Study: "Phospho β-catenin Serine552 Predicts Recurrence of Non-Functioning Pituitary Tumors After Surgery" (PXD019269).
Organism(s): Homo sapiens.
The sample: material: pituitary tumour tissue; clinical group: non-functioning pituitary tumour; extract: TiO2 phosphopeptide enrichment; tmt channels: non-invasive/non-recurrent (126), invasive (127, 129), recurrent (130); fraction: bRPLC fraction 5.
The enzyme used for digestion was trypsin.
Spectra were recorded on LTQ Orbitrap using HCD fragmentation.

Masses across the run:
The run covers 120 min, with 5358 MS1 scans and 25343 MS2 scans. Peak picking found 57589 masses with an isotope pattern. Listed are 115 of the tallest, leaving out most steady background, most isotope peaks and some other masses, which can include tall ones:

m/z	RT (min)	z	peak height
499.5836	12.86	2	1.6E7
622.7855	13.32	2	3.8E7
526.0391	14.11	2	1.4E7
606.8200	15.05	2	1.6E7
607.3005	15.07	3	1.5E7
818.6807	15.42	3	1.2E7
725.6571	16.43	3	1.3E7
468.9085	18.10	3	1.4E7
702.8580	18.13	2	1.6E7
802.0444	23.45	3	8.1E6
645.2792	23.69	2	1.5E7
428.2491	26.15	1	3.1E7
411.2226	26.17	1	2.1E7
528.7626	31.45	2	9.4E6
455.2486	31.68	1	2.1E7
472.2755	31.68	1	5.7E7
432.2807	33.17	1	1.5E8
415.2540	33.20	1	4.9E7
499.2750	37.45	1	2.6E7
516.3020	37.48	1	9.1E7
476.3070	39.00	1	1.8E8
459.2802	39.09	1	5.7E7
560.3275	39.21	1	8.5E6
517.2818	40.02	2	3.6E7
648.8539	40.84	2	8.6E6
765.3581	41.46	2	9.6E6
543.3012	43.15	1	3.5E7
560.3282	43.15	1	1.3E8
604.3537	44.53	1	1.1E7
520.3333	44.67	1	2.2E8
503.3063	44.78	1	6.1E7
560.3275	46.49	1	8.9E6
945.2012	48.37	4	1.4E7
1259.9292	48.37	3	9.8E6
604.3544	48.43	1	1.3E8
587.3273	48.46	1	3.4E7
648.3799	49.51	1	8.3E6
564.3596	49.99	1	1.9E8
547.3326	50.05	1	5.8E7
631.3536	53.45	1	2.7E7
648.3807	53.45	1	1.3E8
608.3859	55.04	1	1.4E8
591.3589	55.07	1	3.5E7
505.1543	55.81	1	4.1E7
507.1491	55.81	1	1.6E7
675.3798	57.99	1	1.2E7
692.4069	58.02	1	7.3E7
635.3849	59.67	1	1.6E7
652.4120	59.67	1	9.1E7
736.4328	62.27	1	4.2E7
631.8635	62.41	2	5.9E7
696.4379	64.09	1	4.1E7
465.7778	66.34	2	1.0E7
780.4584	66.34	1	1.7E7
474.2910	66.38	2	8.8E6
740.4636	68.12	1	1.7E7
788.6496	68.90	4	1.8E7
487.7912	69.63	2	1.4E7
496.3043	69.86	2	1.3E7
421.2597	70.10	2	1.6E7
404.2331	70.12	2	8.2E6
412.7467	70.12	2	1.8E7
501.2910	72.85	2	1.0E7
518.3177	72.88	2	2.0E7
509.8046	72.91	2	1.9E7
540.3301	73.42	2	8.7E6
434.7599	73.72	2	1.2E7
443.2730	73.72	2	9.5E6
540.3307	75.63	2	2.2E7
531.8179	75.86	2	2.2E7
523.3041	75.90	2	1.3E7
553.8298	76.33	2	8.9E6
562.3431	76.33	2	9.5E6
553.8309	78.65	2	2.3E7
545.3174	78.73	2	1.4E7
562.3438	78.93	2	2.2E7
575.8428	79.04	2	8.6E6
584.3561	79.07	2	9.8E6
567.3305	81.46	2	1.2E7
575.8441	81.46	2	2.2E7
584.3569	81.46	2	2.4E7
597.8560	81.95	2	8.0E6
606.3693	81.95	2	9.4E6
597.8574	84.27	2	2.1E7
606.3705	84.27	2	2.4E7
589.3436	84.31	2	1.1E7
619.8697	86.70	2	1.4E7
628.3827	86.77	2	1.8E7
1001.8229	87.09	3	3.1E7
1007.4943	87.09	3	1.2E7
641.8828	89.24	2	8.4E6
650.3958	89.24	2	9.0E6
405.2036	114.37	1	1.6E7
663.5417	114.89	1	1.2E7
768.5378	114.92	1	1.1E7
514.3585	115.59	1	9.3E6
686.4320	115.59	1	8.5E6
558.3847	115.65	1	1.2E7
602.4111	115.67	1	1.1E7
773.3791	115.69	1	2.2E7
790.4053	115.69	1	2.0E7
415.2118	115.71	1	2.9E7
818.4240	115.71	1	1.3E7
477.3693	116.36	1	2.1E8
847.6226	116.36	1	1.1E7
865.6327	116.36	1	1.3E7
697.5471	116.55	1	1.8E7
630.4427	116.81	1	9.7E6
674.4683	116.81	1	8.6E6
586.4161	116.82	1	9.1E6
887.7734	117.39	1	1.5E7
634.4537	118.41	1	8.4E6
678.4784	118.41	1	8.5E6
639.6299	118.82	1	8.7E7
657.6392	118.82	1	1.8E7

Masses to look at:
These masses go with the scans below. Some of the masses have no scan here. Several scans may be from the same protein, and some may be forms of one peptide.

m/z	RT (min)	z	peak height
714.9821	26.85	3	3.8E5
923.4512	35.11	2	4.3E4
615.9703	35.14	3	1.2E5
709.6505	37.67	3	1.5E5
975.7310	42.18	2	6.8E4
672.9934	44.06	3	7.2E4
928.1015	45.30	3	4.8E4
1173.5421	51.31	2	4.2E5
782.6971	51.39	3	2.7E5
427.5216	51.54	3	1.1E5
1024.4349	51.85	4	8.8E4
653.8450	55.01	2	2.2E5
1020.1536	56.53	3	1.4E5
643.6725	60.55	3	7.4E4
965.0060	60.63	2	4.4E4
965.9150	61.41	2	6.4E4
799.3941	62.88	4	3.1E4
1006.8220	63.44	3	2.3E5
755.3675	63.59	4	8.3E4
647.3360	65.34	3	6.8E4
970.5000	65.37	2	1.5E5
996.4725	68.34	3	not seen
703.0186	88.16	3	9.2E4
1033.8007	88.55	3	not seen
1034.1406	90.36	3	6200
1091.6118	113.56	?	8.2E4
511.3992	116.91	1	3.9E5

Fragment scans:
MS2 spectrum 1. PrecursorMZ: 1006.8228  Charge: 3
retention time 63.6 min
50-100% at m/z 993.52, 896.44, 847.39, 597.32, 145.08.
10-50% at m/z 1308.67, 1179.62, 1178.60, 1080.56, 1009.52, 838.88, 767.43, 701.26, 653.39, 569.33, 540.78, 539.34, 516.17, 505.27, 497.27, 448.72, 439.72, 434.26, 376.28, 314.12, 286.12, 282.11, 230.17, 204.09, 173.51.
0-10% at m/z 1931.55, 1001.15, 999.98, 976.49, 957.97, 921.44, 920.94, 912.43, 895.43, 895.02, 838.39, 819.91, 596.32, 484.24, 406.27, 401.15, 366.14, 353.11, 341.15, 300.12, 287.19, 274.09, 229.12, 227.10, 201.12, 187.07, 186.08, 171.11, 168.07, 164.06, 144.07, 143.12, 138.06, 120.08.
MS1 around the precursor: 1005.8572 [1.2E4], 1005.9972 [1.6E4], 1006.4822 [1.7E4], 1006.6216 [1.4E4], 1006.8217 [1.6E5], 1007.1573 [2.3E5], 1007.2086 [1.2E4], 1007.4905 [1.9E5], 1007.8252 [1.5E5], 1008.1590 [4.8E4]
Fragment ions: b6 (896.44) | y6 (993.52) | b3 (597.32) | y1 (376.28) | y6^2+ (497.27) | y4 (767.43) | tag ion (230.17) | y2 (539.34) | b2 (434.26) | y3 (653.39) | b7 (1009.52) | y8 (1178.60) | int(PSD-18) (282.11) | a3 (569.33) | int(PSD) (300.12) | y6-17 (976.49) | int(DI) (229.12) | int(PEN) (341.15) | a2 (406.27) | b1 (287.19) | precursor-17^3+ (1001.15) | int(IS) (201.12) | immonium F (120.08) | y13^2+ (912.43) | int(PE) (227.10)
Suggested sequence: [TMT6plex]-GFYPSDISVEWESNGQPENNYK[TMT6plex] (firm)
Source protein: Immunoglobulin heavy constant gamma 2 (IGHG2, P01859)

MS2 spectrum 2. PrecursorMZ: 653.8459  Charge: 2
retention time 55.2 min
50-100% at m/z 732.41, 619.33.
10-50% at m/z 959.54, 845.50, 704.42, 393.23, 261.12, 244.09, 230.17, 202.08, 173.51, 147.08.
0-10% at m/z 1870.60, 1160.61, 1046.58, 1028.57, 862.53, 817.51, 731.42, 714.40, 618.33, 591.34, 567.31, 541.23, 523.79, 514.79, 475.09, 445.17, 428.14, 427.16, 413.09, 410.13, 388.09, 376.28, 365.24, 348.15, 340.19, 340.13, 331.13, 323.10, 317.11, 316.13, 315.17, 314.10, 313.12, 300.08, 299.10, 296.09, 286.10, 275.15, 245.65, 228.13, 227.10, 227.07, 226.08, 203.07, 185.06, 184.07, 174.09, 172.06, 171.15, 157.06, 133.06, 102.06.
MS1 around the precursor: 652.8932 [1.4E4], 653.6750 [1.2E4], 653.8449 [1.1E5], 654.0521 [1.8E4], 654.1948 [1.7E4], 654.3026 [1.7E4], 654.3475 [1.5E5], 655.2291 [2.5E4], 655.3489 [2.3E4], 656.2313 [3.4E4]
Fragment ions: b4 (732.41) | b3 (619.33) | b1 (393.23) | b5 (845.50) | y1 (147.08) | int(NS) (202.08) | a4 (704.42) | b6 (959.54) | tag ion (230.17) | y2 (261.12) | y2-17 (244.09) | y3-17 (331.13) | a1 (365.24) | int(IN) (228.13) | int(NS-18) (184.07) | int(PEI) (340.19) | int(PE) (227.10) | a5 (817.51) | y4-17 (445.17) | a3 (591.34) | b7 (1046.58) | int(NSN) (316.13) | y3 (348.15) | b4-18 (714.40) | b8 (1160.61) | int(PEIIN) (567.31) | int(INS) (315.17) | immonium E (102.06) | int(NS-28) (174.09) | b7-18 (1028.57)
Suggested sequence: [TMT6plex]-YPEIINSNQ (firm)
Source protein: Secretogranin-2 (SCG2, P13521)

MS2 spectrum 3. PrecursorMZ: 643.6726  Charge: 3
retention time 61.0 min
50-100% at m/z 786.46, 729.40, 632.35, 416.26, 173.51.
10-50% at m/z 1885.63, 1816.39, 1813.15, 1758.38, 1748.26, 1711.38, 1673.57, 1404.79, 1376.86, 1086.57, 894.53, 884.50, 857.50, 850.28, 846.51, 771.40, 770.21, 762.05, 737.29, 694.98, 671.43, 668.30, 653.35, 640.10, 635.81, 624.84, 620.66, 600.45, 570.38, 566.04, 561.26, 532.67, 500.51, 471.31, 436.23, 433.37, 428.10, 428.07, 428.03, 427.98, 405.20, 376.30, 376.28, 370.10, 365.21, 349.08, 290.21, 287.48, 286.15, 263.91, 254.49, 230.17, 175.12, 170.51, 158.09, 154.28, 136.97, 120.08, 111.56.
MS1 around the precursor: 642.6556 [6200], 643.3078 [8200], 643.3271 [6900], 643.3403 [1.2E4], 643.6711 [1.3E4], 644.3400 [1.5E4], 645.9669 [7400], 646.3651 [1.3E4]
Fragment ions: y5 (632.35) | y6 (729.40) | b5 (786.46) | y6^2+ (365.21) | b2 (471.31) | tag ion (230.17) | y1 (175.12) | b3 (570.38) | b6 (857.50) | y3 (436.23) | immonium F (120.08) | b4 (671.43) | y1-17 (158.09) | b8 (1086.57)
Suggested sequence: [TMT6plex]-IQVTDANDNPPVFNR (firm)
Source protein: Protocadherin gamma-B5 (PCDHGB5, Q9Y5G0)

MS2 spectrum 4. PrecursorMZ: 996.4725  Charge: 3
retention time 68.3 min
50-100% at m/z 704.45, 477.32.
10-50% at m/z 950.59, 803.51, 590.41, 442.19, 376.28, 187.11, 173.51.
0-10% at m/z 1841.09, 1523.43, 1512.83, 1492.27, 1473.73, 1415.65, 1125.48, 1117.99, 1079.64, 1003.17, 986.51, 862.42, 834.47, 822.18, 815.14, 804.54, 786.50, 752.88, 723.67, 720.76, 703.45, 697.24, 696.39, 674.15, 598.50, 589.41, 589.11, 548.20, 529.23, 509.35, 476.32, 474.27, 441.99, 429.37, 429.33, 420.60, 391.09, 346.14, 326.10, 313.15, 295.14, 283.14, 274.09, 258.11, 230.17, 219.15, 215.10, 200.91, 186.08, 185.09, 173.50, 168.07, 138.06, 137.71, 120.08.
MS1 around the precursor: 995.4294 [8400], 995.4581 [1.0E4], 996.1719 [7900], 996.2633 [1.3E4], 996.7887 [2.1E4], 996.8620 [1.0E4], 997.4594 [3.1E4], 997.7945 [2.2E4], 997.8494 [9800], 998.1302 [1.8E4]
Fragment ions: y2 (477.32) | y4 (704.45) | y1 (376.28) | y3 (590.41) | y5 (803.51) | int(PSQE) (442.19) | y6 (950.59) | int(PSQ) (313.15) | y7 (1079.64) | tag ion (230.17) | immonium F (120.08) | int(SP) (185.09) | y10^2+ (696.39) | int(PSQ-18) (295.14) | int(QE) (258.11) | y5-17 (786.50) | int(FVNI) (474.27)
Suggested sequence: [TMT6plex]-MSDETNNEETESPSQEFVNITK[TMT6plex] (good)
Source protein: Microtubule-associated protein 1B (MAP1B, P46821)

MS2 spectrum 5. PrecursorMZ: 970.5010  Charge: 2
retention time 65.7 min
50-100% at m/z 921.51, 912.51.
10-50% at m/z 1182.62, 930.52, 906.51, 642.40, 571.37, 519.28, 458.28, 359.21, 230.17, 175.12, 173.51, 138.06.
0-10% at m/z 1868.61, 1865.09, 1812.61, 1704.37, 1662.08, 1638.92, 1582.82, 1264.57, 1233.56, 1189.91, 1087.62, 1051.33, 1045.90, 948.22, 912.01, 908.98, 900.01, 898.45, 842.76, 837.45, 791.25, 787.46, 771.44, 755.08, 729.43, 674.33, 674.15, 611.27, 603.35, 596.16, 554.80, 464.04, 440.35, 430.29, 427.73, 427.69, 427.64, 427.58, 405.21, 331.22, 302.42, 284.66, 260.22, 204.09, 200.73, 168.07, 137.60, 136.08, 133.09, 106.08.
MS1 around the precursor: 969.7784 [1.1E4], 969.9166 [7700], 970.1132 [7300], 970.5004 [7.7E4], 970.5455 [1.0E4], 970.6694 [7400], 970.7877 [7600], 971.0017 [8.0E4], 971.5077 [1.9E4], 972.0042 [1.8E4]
Fragment ions: precursor-98^2+ (921.51) | b1 (359.21) | b3 (571.37) | b2 (458.28) | tag ion (230.17) | y1 (175.12) | b4 (642.40) | y7 (787.46) | a1 (331.22) | a2 (430.29) | b5 (729.43) | y5 (603.35) | y3 (405.21)
Suggested sequence: [TMT6plex]-EVLASS[Phospho]QEALVVTER (good); alternatively [TMT6plex]-EVLAS[Phospho]SQEALVVTER (speculative)
Source protein: Gremlin-2 (GREM2, Q9H772)

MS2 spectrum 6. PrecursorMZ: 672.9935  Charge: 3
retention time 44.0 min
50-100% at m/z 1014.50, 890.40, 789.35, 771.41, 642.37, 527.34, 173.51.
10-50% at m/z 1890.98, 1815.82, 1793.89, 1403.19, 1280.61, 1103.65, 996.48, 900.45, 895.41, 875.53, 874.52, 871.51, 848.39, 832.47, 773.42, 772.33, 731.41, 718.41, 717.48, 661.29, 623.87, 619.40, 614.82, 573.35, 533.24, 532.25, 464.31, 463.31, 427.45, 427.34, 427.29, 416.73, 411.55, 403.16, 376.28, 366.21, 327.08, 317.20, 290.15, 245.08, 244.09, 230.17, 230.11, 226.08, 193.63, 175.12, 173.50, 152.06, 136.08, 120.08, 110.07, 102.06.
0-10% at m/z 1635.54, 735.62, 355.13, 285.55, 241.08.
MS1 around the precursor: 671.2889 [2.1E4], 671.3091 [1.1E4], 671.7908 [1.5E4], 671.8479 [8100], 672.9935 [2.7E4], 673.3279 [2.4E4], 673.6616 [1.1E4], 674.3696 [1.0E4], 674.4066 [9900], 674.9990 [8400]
Fragment ions: b4 (642.37) | y7 (890.40) | b5 (771.41) | y6 (789.35) | b3 (527.34) | b7 (1014.50) | y1 (175.12) | y5 (661.29) | b6 (900.45) | y4 (532.25) | y6-17 (772.33) | tag ion (230.17) | immonium E (102.06) | int(DE) (245.08) | b1 (317.20) | int(EN-18) (226.08) | y2 (290.15) | int(EN) (244.09) | b7-18 (996.48) | int(TQ) (230.11)
Suggested sequence: [TMT6plex]-SPLDEENLTQENQDR (firm)
Source protein: Alpha-1-antichymotrypsin (SERPINA3, P01011)

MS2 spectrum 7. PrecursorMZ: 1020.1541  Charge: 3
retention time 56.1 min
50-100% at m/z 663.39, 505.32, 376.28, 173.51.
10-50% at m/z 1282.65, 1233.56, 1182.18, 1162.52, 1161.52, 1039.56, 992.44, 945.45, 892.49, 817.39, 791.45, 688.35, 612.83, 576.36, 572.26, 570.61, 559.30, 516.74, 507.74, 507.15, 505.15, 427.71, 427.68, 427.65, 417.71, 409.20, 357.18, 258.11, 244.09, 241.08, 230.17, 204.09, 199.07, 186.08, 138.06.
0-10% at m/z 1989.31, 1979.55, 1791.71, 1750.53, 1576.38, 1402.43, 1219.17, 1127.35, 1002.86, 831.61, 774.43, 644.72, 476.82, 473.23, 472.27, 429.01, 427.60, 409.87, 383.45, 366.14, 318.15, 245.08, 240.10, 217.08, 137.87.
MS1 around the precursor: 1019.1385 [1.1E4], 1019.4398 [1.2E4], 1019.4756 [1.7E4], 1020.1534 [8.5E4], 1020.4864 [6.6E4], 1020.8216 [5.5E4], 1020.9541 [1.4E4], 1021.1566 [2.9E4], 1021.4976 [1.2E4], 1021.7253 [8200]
Fragment ions: y4 (663.39) | y1 (376.28) | y2 (505.32) | y3 (576.36) | y6 (892.49) | b4 (688.35) | y5 (791.45) | b6 (945.45) | b5 (817.39) | y7 (1039.56) | b8 13C (1162.52) | int(EQ) (258.11) | tag ion (230.17) | b8 (1161.52) | y9 (1282.65) | int(DQ) (244.09) | int(SE-18) (199.07) | b3 (559.30) | int(QLD) (357.18) | int(EQ-18) (240.10) | y5-17 (774.43) | b2 (472.27) | int(SE) (217.08)
Suggested sequence: [TMT6plex]-NQSEEQSEASSEQLDQFTQSAEK[TMT6plex] (firm)
Source protein: Soluble lamin-associated protein of 75 kDa (FAM169A, Q9Y6X4)

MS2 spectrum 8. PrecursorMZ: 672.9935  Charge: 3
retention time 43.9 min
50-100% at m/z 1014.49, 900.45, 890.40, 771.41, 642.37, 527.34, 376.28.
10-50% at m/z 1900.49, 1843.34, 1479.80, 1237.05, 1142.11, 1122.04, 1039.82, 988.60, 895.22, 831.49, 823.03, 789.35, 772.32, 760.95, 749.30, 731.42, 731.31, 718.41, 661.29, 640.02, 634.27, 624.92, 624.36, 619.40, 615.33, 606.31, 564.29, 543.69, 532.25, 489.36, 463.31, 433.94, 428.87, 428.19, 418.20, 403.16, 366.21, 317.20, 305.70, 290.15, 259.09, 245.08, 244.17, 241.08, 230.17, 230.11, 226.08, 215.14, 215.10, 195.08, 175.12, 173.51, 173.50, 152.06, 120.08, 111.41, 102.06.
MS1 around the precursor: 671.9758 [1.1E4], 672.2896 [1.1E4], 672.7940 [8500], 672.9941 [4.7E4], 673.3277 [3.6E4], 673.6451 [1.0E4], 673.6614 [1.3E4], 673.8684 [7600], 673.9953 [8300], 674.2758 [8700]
Same precursor as scan 6 and at about the same time. Recurring here: that scan's b6, b7, y1, y2, y4, y5, y6 and y7.
Fragment ions: b4 (642.37) | y7 (890.40) | b5 (771.41) | b3 (527.34) | b6 (900.45) | b7 (1014.49) | y5 (661.29) | tag ion (230.17) | y1 (175.12) | y6 (789.35) | y4 (532.25) | b1 (317.20) | int(EE-18) (241.08) | int(DE) (245.08) | int(LT) (215.14) | y2 (290.15) | y6-17 (772.32) | int(TQ) (230.11) | y3 (418.20) | b4-18 (624.36) | int(EE) (259.09) | immonium E (102.06)
Suggested sequence: [TMT6plex]-SPLDEENLTQENQDR (firm)
Source protein: Alpha-1-antichymotrypsin (SERPINA3, P01011)

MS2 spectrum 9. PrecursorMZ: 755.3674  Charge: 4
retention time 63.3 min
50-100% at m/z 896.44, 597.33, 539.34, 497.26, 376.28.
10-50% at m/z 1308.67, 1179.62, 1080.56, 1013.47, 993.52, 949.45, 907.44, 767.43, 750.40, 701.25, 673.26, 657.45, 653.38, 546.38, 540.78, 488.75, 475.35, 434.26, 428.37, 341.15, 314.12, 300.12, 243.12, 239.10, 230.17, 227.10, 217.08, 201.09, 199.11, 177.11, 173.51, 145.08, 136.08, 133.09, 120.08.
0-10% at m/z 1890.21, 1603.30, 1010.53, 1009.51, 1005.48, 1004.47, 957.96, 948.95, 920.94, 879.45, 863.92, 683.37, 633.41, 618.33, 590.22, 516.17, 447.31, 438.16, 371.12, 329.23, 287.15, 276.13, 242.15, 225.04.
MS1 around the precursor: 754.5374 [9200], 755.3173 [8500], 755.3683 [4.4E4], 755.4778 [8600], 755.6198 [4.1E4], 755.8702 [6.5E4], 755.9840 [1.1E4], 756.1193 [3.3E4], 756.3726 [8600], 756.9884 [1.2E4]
The same neutral mass as scan 1, at another charge and at about the same time. The peaks in common include scan 1's b6, b7, y1, y2, y3, y4, y6 and y6^2+.
Fragment ions: y1 (376.28) | b6 (896.44) | y6^2+ (497.26) | b3 (597.33) | y2 (539.34) | y4 (767.43) | int(PE) (227.10) | y6-17^2+ (488.75) | tag ion (230.17) | int(PEN) (341.15) | y3 (653.38) | int(PE-28) (199.11) | y6 (993.52) | immonium Y (136.08) | immonium F (120.08) | int(PSD) (300.12) | b2 (434.26) | y4-17 (750.40) | int(ES) (217.08) | y15^2+ (1005.48) | b7 (1009.51) | y5-17 (879.45)
Suggested sequence: [TMT6plex]-GFYPSDISVEWESNGQPENNYK[TMT6plex] (good)
Source protein: Immunoglobulin heavy constant gamma 2 (IGHG2, P01859)

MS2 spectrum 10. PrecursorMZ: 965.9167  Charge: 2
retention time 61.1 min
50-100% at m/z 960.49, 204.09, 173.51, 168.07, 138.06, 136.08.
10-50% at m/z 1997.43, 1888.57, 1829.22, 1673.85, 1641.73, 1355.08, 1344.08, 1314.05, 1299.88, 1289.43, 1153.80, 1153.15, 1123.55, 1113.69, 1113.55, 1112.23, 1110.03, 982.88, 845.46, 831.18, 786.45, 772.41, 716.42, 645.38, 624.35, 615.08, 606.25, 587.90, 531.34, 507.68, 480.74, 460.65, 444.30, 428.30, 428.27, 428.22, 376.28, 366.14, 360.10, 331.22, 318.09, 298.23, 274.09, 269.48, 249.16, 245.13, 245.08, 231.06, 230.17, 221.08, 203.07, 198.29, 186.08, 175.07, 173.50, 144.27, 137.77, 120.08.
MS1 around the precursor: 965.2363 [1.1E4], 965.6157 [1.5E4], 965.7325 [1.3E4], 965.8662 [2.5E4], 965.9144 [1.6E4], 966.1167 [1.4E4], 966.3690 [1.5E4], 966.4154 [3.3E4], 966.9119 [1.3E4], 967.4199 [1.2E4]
Fragment ions: b7 (960.49) | immonium Y (136.08) | b4 (645.38) | b6 (845.46) | b5 (716.42) | tag ion (230.17) | y2 (221.08) | b8 (1123.55) | b1 (331.22) | y2-18 (203.07) | y3-18 (318.09) | b3 (531.34) | b2 (444.30) | int(DDE) (360.10)
Suggested sequence: [TMT6plex]-TLSNAEDYLDDEDSD (firm)
Source protein: Osteoclast-stimulating factor 1 (OSTF1, Q92882)

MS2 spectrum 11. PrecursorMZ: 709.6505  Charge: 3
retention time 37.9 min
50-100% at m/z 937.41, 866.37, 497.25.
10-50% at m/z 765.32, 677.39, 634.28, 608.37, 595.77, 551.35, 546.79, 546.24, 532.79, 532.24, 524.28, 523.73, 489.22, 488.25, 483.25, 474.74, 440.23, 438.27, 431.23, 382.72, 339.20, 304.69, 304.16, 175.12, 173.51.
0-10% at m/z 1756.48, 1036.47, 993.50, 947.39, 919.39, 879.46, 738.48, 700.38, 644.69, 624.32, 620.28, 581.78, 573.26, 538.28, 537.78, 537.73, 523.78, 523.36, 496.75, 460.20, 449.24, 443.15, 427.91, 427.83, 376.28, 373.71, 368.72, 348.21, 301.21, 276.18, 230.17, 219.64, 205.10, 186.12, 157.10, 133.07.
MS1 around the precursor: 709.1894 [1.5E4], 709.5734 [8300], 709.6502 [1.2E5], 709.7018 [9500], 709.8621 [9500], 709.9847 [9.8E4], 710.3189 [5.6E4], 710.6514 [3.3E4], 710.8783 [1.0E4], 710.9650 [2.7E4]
Fragment ions: b8-98^2+ (497.25) | y8 (937.41) | y7 (866.37) | b8^2+ (546.24) | b7-98^2+ (440.23) | b2 (438.27) | y5 (634.28) | b9-98^2+ (546.79) | y6 (765.32) | b3 (551.35) | b7^2+ (489.22) | b5-98^2+ (339.20) | y2 (304.16) | y1 (175.12) | b9^2+ (595.77) | b6-98^2+ (382.72) | b4^2+ (304.69) | b5-98 (677.39) | b4 (608.37) | b1 (301.21) | tag ion (230.17) | b8-98 (993.50) | y8-18 (919.39) | b7-98 (879.46) | a3 (523.36) | y9 (1036.47) | y8-18^2+ (460.20) | b2^2+ (219.64) | b8-17^2+ (537.73) | b3^2+ (276.18)
Suggested sequence: [TMT6plex]-AHLGS[Phospho]SDNVATMSNEER (tentative); alternatively [TMT6plex]-AHLGSS[Phospho]DNVATMSNEER (tentative)
Source protein: Soluble lamin-associated protein of 75 kDa (FAM169A, Q9Y6X4)

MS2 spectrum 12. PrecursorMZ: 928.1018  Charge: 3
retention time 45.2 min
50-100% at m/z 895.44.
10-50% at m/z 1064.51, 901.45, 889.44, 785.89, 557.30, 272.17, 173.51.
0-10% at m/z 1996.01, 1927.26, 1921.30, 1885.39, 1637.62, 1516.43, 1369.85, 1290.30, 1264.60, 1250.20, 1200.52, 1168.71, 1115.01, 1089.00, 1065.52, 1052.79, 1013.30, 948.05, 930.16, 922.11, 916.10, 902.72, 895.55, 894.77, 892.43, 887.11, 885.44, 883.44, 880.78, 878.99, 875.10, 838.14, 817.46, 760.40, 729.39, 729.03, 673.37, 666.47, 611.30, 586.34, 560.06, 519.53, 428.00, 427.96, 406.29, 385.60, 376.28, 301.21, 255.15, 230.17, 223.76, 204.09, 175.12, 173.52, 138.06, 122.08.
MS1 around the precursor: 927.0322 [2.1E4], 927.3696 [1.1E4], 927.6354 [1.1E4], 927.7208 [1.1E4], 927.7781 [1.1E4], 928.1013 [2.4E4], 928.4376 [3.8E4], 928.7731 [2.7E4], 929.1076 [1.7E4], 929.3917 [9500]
Fragment ions: precursor-98^3+ (895.44) | y5 (557.30) | b19-98^2+ (1064.51) | y2 (272.17) | y14-98^2+ (785.89) | b6 (760.40) | tag ion (230.17) | b4 (586.34) | b5 (673.37) | y2-17 (255.15) | y1 (175.12) | precursor-18^3+ (922.11) | b1 (301.21)
Suggested sequence: [TMT6plex]-AGVESSPAADTTELSPC[Carbamidomethyl]RS[Phospho]PSTPR (fair); alternatively [TMT6plex]-AGVESSPAADTTELS[Phospho]PC[Carbamidomethyl]RSPSTPR (speculative)
Source protein: Ras-specific guanine nucleotide-releasing factor 2 (RASGRF2, O14827), if the peptide is right

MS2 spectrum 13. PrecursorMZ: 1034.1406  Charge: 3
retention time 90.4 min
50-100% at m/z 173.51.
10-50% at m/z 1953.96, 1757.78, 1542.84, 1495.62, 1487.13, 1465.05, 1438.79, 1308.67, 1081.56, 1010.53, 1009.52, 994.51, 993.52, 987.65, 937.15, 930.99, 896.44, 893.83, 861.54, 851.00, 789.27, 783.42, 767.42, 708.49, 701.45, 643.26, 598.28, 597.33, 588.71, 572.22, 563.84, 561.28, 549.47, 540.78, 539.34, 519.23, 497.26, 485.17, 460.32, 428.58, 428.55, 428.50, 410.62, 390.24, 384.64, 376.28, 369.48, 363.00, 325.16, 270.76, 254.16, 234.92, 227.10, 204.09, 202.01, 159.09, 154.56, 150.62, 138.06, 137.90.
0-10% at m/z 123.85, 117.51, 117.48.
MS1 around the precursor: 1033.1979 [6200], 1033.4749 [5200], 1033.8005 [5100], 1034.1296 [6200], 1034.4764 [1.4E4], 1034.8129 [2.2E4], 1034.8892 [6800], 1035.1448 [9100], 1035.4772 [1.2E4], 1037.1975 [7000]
Fragment ions: b6 (896.44) | immonium W (159.09) | y6 (993.52) | b3 (597.33) | y6^2+ (497.26) | y1 (376.28) | b7 13C (1010.53) | b7 (1009.52) | y2 (539.34) | y4 (767.42)
Suggested sequence: [TMT6plex]-GFYPSDIS[Phospho]VEWESN[Deamidated]GQPENNYK[TMT6plex] picked at isotope +1 (fair); alternatively [TMT6plex]-GFYPSDIS[Phospho]VEWESNGQ[Deamidated]PENNYK[TMT6plex] picked at isotope +1 (speculative)
Source protein: Immunoglobulin heavy constant gamma 2 (IGHG2, P01859), if the peptide is right

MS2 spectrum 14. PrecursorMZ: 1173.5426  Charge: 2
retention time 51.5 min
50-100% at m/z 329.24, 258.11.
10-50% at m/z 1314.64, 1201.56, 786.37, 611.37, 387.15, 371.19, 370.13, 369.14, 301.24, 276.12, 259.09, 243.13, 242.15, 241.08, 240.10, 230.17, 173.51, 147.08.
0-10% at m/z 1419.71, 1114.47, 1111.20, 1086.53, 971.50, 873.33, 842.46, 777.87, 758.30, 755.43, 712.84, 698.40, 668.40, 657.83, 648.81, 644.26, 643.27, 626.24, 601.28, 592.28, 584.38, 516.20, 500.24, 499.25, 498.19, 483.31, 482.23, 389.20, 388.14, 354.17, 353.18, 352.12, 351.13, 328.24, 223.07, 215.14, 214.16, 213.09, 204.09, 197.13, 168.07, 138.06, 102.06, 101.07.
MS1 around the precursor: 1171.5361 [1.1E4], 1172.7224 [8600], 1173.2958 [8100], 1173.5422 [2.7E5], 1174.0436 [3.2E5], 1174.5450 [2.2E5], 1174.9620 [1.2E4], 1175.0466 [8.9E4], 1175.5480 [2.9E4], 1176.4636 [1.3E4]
Fragment ions: b1 (329.24) | y2-18 (258.11) | y1 (147.08) | a1 (301.24) | tag ion (230.17) | int(QEE-18) (369.14) | y2 (276.12) | b4 (611.37) | int(QEE) (387.15) | y2-17 (259.09) | y3-18 (371.19) | b10 (1201.56) | int(LQ) (242.15) | int(EEE-18) (370.13) | int(IE) (243.13) | b11 (1314.64) | int(QEEE) (516.20) | b6 (755.43) | b8 (971.50) | y3 (389.20) | b7 (842.46) | immonium Q (101.07) | b5 (668.40) | int(LQ-28) (214.16) | int(IE-28) (215.14) | b9 (1086.53) | y4-18 (499.25) | immonium E (102.06) | b3 (483.31) | int(EEE) (388.14) | y4-17 (500.24)
Suggested sequence: [TMT6plex]-VPGQGSSEDDLQEEEQIEQ (firm)
Source protein: Secretogranin-2 (SCG2, P13521)

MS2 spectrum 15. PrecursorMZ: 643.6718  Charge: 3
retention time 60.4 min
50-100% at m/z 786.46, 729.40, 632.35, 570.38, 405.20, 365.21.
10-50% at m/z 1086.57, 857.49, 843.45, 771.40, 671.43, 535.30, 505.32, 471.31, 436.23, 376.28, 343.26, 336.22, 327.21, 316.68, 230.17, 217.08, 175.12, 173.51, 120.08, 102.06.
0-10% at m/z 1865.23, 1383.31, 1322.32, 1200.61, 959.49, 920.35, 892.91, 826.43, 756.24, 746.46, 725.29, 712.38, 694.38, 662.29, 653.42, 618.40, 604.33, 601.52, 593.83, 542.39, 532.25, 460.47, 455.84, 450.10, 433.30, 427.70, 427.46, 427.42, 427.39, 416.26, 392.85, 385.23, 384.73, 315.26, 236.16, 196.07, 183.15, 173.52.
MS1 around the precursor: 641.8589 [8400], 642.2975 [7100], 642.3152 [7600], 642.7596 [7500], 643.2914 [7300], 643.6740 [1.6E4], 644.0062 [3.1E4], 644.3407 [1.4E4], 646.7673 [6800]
The same precursor as scan 3. Shared peaks include scan 3's b5, b6, b8, y1, y3, y5, y6 and y6^2+.
Fragment ions: y5 (632.35) | y6 (729.40) | b5 (786.46) | b3 (570.38) | y6^2+ (365.21) | b2 (471.31) | b6 (857.49) | y5^2+ (316.68) | b4 (671.43) | y1 (175.12) | y3 (436.23) | b8 (1086.57) | tag ion (230.17) | y7 (843.45) | immonium F (120.08) | b1 (343.26) | int(TD) (217.08) | y4 (535.30) | y6-17 (712.38) | a3 (542.39) | b9 (1200.61) | b4-18 (653.42) | a1 (315.26) | y7-17 (826.43)
Suggested sequence: [TMT6plex]-IQVTDANDNPPVFNR (firm)
Source protein: Protocadherin gamma-B5 (PCDHGB5, Q9Y5G0)

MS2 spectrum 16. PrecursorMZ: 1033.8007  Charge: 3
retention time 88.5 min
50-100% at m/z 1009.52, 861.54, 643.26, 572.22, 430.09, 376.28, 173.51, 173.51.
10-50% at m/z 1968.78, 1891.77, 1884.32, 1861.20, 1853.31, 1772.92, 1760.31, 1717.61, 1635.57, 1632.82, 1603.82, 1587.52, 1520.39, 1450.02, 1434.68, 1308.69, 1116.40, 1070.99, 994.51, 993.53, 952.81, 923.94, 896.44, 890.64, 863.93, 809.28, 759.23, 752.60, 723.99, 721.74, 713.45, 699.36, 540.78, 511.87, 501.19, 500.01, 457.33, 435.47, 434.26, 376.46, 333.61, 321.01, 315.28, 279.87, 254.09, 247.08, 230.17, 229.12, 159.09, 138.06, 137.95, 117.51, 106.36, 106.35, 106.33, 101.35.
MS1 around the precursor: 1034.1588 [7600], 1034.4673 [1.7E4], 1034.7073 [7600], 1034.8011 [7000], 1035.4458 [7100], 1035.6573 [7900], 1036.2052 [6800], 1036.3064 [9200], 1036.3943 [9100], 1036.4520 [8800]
Fragment ions: y1 (376.28) | b7 (1009.52) | tag ion (230.17) | b6 (896.44) | b2 (434.26) | y6 (993.53) | immonium W (159.09)
Suggested sequence: [TMT6plex]-GFYPSDIS[Phospho]VEWESNGQPENNYK[TMT6plex] picked at isotope +1 (speculative); alternatively [TMT6plex]-GFYPSDISVEWESN[Deamidated]GQPENNY[Phospho]K[TMT6plex] (speculative)
Source protein: Immunoglobulin heavy constant gamma 2 (IGHG2, P01859), if the peptide is right

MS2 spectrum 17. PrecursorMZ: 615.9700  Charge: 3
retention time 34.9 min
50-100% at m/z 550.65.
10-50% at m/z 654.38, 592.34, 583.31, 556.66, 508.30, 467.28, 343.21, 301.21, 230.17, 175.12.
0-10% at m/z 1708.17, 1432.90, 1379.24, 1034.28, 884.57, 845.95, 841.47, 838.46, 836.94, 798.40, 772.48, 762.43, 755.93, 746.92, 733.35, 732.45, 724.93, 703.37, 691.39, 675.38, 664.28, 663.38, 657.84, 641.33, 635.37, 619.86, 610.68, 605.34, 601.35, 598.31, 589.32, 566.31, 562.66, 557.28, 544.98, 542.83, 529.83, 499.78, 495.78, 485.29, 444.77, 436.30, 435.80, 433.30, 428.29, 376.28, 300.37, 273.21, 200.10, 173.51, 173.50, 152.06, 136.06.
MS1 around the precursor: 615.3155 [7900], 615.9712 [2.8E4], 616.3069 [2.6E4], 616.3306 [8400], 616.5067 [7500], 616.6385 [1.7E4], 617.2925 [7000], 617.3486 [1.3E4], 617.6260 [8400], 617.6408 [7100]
Fragment ions: y12-98^2+ (592.34) | b3-98 (467.28) | y3 (343.21) | precursor-98^3+ (583.31) | y10-98^2+ (508.30) | b1 (301.21) | y1 (175.12) | tag ion (230.17) | y12^2+ (641.33) | b7-98^2+ (444.77) | y8-98 (762.43) | b9-98^2+ (542.83) | b12-98^2+ (703.37) | a1 (273.21) | b5 (733.35) | y10^2+ (557.28) | b5-98 (635.37) | y6-98 (566.31) | y6 (664.28) | b11-98^2+ (619.86)
Suggested sequence: [TMT6plex]-APS[Phospho]PAPRPVPGS[Phospho]PAR (firm)
Source protein: Rootletin (CROCC, Q5TZA2)

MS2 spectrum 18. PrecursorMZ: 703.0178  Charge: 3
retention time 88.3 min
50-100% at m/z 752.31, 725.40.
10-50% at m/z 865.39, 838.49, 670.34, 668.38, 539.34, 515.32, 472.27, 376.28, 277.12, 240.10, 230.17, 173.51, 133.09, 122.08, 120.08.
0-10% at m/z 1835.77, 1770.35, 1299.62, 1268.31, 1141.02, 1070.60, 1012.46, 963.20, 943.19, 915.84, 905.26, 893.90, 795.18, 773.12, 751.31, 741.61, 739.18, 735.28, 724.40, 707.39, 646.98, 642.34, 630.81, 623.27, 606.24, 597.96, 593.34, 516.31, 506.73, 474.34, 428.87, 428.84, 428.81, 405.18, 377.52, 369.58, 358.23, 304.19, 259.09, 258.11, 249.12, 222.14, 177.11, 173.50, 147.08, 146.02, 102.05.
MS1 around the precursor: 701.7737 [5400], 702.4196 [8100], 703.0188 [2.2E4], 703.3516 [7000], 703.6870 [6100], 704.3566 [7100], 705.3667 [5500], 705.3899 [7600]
Fragment ions: y4 (725.40) | b4 (752.31) | immonium F (120.08) | y2 (539.34) | y1 (376.28) | b5 (865.39) | y3 (668.38) | y5 (838.49) | int(FE) (277.12) | b2 (472.27) | int(EQ-18) (240.10) | tag ion (230.17) | b3 (623.27) | int(FEQ) (405.18) | b4-17 (735.28) | int(FE-28) (249.12) | b1 (358.23) | b6 (1012.46) | y4-18 (707.39) | int(EQ) (258.11) | immonium E (102.05) | b3-17 (606.24)
Suggested sequence: [TMT6plex]-QNC[Trioxidation]ELFEQLGEYK[TMT6plex] (good)
Source protein: Albumin (ALB, P02768)

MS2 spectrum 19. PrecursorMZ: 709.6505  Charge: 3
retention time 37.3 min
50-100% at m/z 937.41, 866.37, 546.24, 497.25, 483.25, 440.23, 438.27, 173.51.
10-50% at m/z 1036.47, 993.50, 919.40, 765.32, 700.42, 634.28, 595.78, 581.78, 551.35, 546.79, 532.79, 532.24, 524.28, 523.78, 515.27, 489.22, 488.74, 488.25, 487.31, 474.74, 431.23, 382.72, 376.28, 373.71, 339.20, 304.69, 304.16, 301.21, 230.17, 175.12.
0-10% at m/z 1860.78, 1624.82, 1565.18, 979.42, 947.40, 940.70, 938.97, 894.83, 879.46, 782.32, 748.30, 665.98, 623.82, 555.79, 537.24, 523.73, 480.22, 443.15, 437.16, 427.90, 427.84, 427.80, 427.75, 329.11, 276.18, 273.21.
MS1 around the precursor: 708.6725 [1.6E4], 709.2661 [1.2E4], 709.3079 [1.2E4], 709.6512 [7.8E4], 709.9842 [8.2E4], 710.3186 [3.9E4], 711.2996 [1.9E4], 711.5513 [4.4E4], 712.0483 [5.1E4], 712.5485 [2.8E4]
Fragment ions: y8 (937.41) | b8-98^2+ (497.25) | y7 (866.37) | b8^2+ (546.24) | b7-98^2+ (440.23) | b2 (438.27) | y5 (634.28) | y6 (765.32) | b9-98^2+ (546.79) | b7^2+ (489.22) | y1 (175.12) | b5-98^2+ (339.20) | y2 (304.16) | b9^2+ (595.78) | b3 (551.35) | b4^2+ (304.69) | tag ion (230.17) | y9 (1036.47) | b8-98 (993.50) | b1 (301.21) | y8-18 (919.40) | b6-98^2+ (382.72) | b3^2+ (276.18) | b7-98 (879.46) | b8-18^2+ (537.24) | a1 (273.21) | b7-18^2+ (480.22) | y6-17 (748.30)
Suggested sequence: [TMT6plex]-AHLGS[Phospho]SDNVATMSNEER (good); alternatively [TMT6plex]-AHLGSS[Phospho]DNVATMSNEER (speculative)
Source protein: Soluble lamin-associated protein of 75 kDa (FAM169A, Q9Y6X4)

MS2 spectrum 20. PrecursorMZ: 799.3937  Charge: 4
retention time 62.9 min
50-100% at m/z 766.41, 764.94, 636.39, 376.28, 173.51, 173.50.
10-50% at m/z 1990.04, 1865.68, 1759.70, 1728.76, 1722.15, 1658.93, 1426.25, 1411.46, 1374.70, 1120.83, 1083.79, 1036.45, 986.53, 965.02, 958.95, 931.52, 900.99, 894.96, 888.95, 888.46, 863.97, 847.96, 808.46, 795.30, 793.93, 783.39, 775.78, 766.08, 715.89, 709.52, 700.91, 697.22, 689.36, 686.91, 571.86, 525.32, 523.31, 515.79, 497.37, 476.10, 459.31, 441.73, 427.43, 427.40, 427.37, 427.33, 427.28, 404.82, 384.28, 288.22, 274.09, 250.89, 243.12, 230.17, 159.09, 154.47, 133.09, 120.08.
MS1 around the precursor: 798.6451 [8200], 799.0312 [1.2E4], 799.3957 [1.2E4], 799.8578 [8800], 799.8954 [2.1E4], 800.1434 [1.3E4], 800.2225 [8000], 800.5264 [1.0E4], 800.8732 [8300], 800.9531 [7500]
Fragment ions: y1 (376.28) | b7^2+ (636.39) | b9^2+ (764.94) | y2 (523.31) | b8^2+ (700.91) | b6^2+ (571.86) | b10^2+ (808.46) | b12^2+ (900.99) | tag ion (230.17) | y2-64 (459.31) | b11-17^2+ (863.97) | immonium W (159.09) | b14-17^2+ (986.53)
Suggested sequence: [TMT6plex]-K[TMT6plex]IAELEEEQSQGSTTNS[Phospho]DWM[Oxidation]K[TMT6plex] (tentative); alternatively [TMT6plex]-K[TMT6plex]IAELEEEQSQGS[Phospho]TTNSDWM[Oxidation]K[TMT6plex] (speculative); alternatively [TMT6plex]-K[TMT6plex]IAELEEEQSQGSTT[Phospho]NSDWM[Oxidation]K[TMT6plex] (speculative); alternatively [TMT6plex]-K[TMT6plex]IAELEEEQSQGST[Phospho]TNSDWM[Oxidation]K[TMT6plex] (speculative)
Source protein: Microtubule-associated protein 1B (MAP1B, P46821)

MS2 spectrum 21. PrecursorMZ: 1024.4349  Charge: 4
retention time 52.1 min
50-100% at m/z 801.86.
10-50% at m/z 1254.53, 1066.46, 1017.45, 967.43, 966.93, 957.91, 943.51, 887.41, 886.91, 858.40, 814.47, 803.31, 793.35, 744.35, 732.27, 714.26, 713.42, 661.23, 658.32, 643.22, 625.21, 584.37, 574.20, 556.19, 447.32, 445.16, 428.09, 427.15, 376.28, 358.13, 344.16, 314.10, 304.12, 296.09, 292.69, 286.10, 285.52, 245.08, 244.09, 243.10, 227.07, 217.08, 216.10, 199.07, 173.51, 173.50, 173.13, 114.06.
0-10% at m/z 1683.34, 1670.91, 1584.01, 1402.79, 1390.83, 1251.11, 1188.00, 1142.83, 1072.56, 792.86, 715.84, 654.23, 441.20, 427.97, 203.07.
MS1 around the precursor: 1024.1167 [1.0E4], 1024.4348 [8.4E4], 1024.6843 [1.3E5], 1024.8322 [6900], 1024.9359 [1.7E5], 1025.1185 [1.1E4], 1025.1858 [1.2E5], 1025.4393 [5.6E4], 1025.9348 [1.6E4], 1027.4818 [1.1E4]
Fragment ions: y12^2+ (801.86) | y14^2+ 13C (887.41) | y2 (447.32) | y11^2+ (744.35) | y1 (376.28) | b3 (358.13) | y14^2+ (886.91) | y3 (584.37) | b4-18 (427.15) | b4 (445.16) | b5-18 (556.19) | b7-18 (714.26) | b2 (243.10) | int(ED) (245.08) | y16^2+ (1017.45) | b6-18 (643.22) | y15^2+ 13C (967.43) | b5 (574.20) | int(ED-18) (227.07) | int(SQ) (216.10) | int(SE-18) (199.07) | int(SES-18) (286.10) | y9^2+ (658.32) | int(SE) (217.08) | int(DQ) (244.09) | b6 (661.23) | y13^2+ (858.40) | y5 (814.47) | y4 (713.42) | y3^2+ (292.69) | b1 (114.06) | b8 (803.31) | y12-17^2+ (793.35) | b7 (732.27) | y15^2+ (966.93) | int(SES) (304.12) | int(SQQ) (344.16) | y6 (943.51) | y17-17^2+ (1066.46) | int(DS) (203.07) | y10^2+ (715.84) | y12-18^2+ (792.86) | y19-17^2+ (1188.00)
Suggested sequence: [Acetyl]-AEDSESAASQQSLELDDQDTC[Carbamidomethyl]GIDGDNEEETEHAK[TMT6plex] (firm)
Source protein: Glycylpeptide N-tetradecanoyltransferase 2 (NMT2, O60551)

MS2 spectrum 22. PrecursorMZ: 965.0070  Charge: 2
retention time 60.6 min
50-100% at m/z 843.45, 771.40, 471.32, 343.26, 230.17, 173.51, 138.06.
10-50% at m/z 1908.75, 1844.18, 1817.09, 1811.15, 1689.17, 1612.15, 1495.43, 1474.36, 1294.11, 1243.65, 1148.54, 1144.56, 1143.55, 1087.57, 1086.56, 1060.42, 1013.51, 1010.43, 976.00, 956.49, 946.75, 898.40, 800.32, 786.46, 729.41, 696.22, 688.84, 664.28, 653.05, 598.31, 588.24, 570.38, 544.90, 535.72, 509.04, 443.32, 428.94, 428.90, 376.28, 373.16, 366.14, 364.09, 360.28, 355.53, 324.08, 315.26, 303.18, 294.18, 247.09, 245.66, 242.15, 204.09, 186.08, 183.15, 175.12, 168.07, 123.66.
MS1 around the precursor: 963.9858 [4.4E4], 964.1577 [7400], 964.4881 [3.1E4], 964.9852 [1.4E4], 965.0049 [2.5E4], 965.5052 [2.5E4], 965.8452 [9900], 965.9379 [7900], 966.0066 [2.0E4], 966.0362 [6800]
Same neutral mass as scan 3, in a different charge state and at about the same time. The peaks in common include that scan's b2, b3, b5, b8, y1 and y6.
Fragment ions: tag ion (230.17) | y7 (843.45) | b2 (471.32) | b1 (343.26) | y6 (729.41) | b5 (786.46) | y1 (175.12) | precursor-17^2+ (956.49) | y10 13C (1144.56) | b8 13C (1087.57) | a1 (315.26) | b8 (1086.56) | y10 (1143.55) | b3 (570.38) | a2 (443.32) | int(PPV) (294.18)
Suggested sequence: [TMT6plex]-IQVTDANDNPPVFNR (firm)
Source protein: Protocadherin gamma-B5 (PCDHGB5, Q9Y5G0)

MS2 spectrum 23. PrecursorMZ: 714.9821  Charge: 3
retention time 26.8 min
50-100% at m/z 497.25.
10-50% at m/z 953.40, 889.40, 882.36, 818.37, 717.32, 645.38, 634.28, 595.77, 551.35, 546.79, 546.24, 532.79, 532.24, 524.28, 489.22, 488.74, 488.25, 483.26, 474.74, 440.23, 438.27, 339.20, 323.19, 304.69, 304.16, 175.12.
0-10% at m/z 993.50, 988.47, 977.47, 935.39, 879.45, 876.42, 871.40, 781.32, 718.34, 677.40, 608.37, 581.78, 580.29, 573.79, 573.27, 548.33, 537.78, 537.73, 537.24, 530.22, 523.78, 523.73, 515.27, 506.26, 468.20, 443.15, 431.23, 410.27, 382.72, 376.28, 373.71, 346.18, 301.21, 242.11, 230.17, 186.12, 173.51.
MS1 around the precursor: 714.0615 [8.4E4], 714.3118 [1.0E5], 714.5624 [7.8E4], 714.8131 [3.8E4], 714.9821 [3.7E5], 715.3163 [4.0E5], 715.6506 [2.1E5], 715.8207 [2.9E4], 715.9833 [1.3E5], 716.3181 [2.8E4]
Against scan 19, this peptide measures about 15.99 Da heavier. The peaks in common include scan 19's b3, b4^2+, b7^2+, b8^2+, b9^2+, y1, y2 and y5. Shifted by that mass: scan 19's y6 to 781.32, y7 to 882.36, y8 to 953.40.
Fragment ions: b8-98^2+ (497.25) | b2 (438.27) | b7-98^2+ (440.23) | y8-64 (889.40) | b8^2+ (546.24) | b9-98^2+ (546.79) | y7-64 (818.37) | y8 (953.40) | y5 (634.28) | b3 (551.35) | y7 (882.36) | b5-98^2+ (339.20) | y6-64 (717.32) | b7^2+ (489.22) | y1 (175.12) | b9^2+ (595.77) | y2 (304.16) | b4^2+ (304.69) | y6 (781.32) | b4 (608.37) | b8-98 (993.50) | b6-98^2+ (382.72) | b1 (301.21) | b8-17^2+ (537.73) | a2 (410.27) | y4-17 (530.22) | b5-98 (677.40) | tag ion (230.17) | b7-98 (879.45) | y9-64 (988.47) | y8-18 (935.39) | y8-18^2+ (468.20) | b8-18^2+ (537.24)
Suggested sequence: [TMT6plex]-AHLGS[Phospho]SDNVATM[Oxidation]SNEER (good); alternatively [TMT6plex]-AHLGSS[Phospho]DNVATM[Oxidation]SNEER (speculative)
Source protein: Soluble lamin-associated protein of 75 kDa (FAM169A, Q9Y6X4)

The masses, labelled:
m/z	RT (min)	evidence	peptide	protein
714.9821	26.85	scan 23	[TMT6plex]-AHLGS[Phospho]SDNVATM[Oxidation]SNEER (site uncertain)	FAM169A
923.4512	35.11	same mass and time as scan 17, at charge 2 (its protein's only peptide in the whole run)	[TMT6plex]-APS[Phospho]PAPRPVPGS[Phospho]PAR	CROCC (rests on one peptide)
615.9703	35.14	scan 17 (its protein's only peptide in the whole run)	[TMT6plex]-APS[Phospho]PAPRPVPGS[Phospho]PAR	CROCC (rests on one peptide)
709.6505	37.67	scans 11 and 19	[TMT6plex]-AHLGS[Phospho]SDNVATMSNEER (site uncertain)	FAM169A
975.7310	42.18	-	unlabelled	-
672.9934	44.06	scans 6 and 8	[TMT6plex]-SPLDEENLTQENQDR	SERPINA3
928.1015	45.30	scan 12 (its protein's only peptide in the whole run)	[TMT6plex]-AGVESSPAADTTELSPC[Carbamidomethyl]RS[Phospho]PSTPR (uncertain)	RASGRF2, if the peptide is right (rests on one peptide)
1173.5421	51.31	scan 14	[TMT6plex]-VPGQGSSEDDLQEEEQIEQ	SCG2
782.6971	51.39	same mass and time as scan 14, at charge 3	[TMT6plex]-VPGQGSSEDDLQEEEQIEQ	SCG2
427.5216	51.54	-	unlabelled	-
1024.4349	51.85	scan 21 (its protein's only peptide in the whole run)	[Acetyl]-AEDSESAASQQSLELDDQDTC[Carbamidomethyl]GIDGDNEEETEHAK[TMT6plex]	NMT2 (rests on one peptide)
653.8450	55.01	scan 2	[TMT6plex]-YPEIINSNQ	SCG2
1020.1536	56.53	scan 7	[TMT6plex]-NQSEEQSEASSEQLDQFTQSAEK[TMT6plex]	FAM169A
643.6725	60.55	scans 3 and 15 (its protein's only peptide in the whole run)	[TMT6plex]-IQVTDANDNPPVFNR	PCDHGB5 (rests on one peptide)
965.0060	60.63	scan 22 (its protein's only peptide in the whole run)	[TMT6plex]-IQVTDANDNPPVFNR	PCDHGB5 (rests on one peptide)
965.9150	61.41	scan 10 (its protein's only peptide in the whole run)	[TMT6plex]-TLSNAEDYLDDEDSD	OSTF1 (rests on one peptide)
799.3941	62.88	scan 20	[TMT6plex]-K[TMT6plex]IAELEEEQSQGSTTNS[Phospho]DWM[Oxidation]K[TMT6plex] (site uncertain)	MAP1B
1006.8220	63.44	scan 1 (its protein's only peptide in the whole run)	[TMT6plex]-GFYPSDISVEWESNGQPENNYK[TMT6plex]	IGHG2 (rests on one peptide)
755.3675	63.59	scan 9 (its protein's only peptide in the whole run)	[TMT6plex]-GFYPSDISVEWESNGQPENNYK[TMT6plex]	IGHG2 (rests on one peptide)
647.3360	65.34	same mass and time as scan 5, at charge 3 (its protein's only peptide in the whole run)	[TMT6plex]-EVLASS[Phospho]QEALVVTER (site uncertain)	GREM2 (rests on one peptide)
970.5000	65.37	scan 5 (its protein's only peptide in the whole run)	[TMT6plex]-EVLASS[Phospho]QEALVVTER (site uncertain)	GREM2 (rests on one peptide)
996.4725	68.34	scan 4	[TMT6plex]-MSDETNNEETESPSQEFVNITK[TMT6plex]	MAP1B
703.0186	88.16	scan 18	[TMT6plex]-QNC[Trioxidation]ELFEQLGEYK[TMT6plex]	ALB
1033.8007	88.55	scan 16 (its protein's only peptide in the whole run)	[TMT6plex]-GFYPSDIS[Phospho]VEWESNGQPENNYK[TMT6plex] picked at isotope +1 (only a guess)	IGHG2, if the peptide is right (rests on one peptide)
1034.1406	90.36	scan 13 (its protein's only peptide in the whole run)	[TMT6plex]-GFYPSDIS[Phospho]VEWESN[Deamidated]GQPENNYK[TMT6plex] picked at isotope +1 (uncertain)	IGHG2, if the peptide is right (rests on one peptide)
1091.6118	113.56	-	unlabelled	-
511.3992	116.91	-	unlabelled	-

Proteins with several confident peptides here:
- Scans 2 and 14: 2 peptides of Secretogranin-2 (SCG2, P13521). These scans cover residues 515-523 and 527-545 of its 617 residues.
- Scans 4 and 20: 2 peptides of Microtubule-associated protein 1B (MAP1B, P46821). These scans cover residues 327-347 and 1143-1164 of its 2468 residues.
- Scans 7, 11, 19 and 23: 2 peptides of Soluble lamin-associated protein of 75 kDa (FAM169A, Q9Y6X4). These scans cover residues 522-538 and 609-631 of its 670 residues.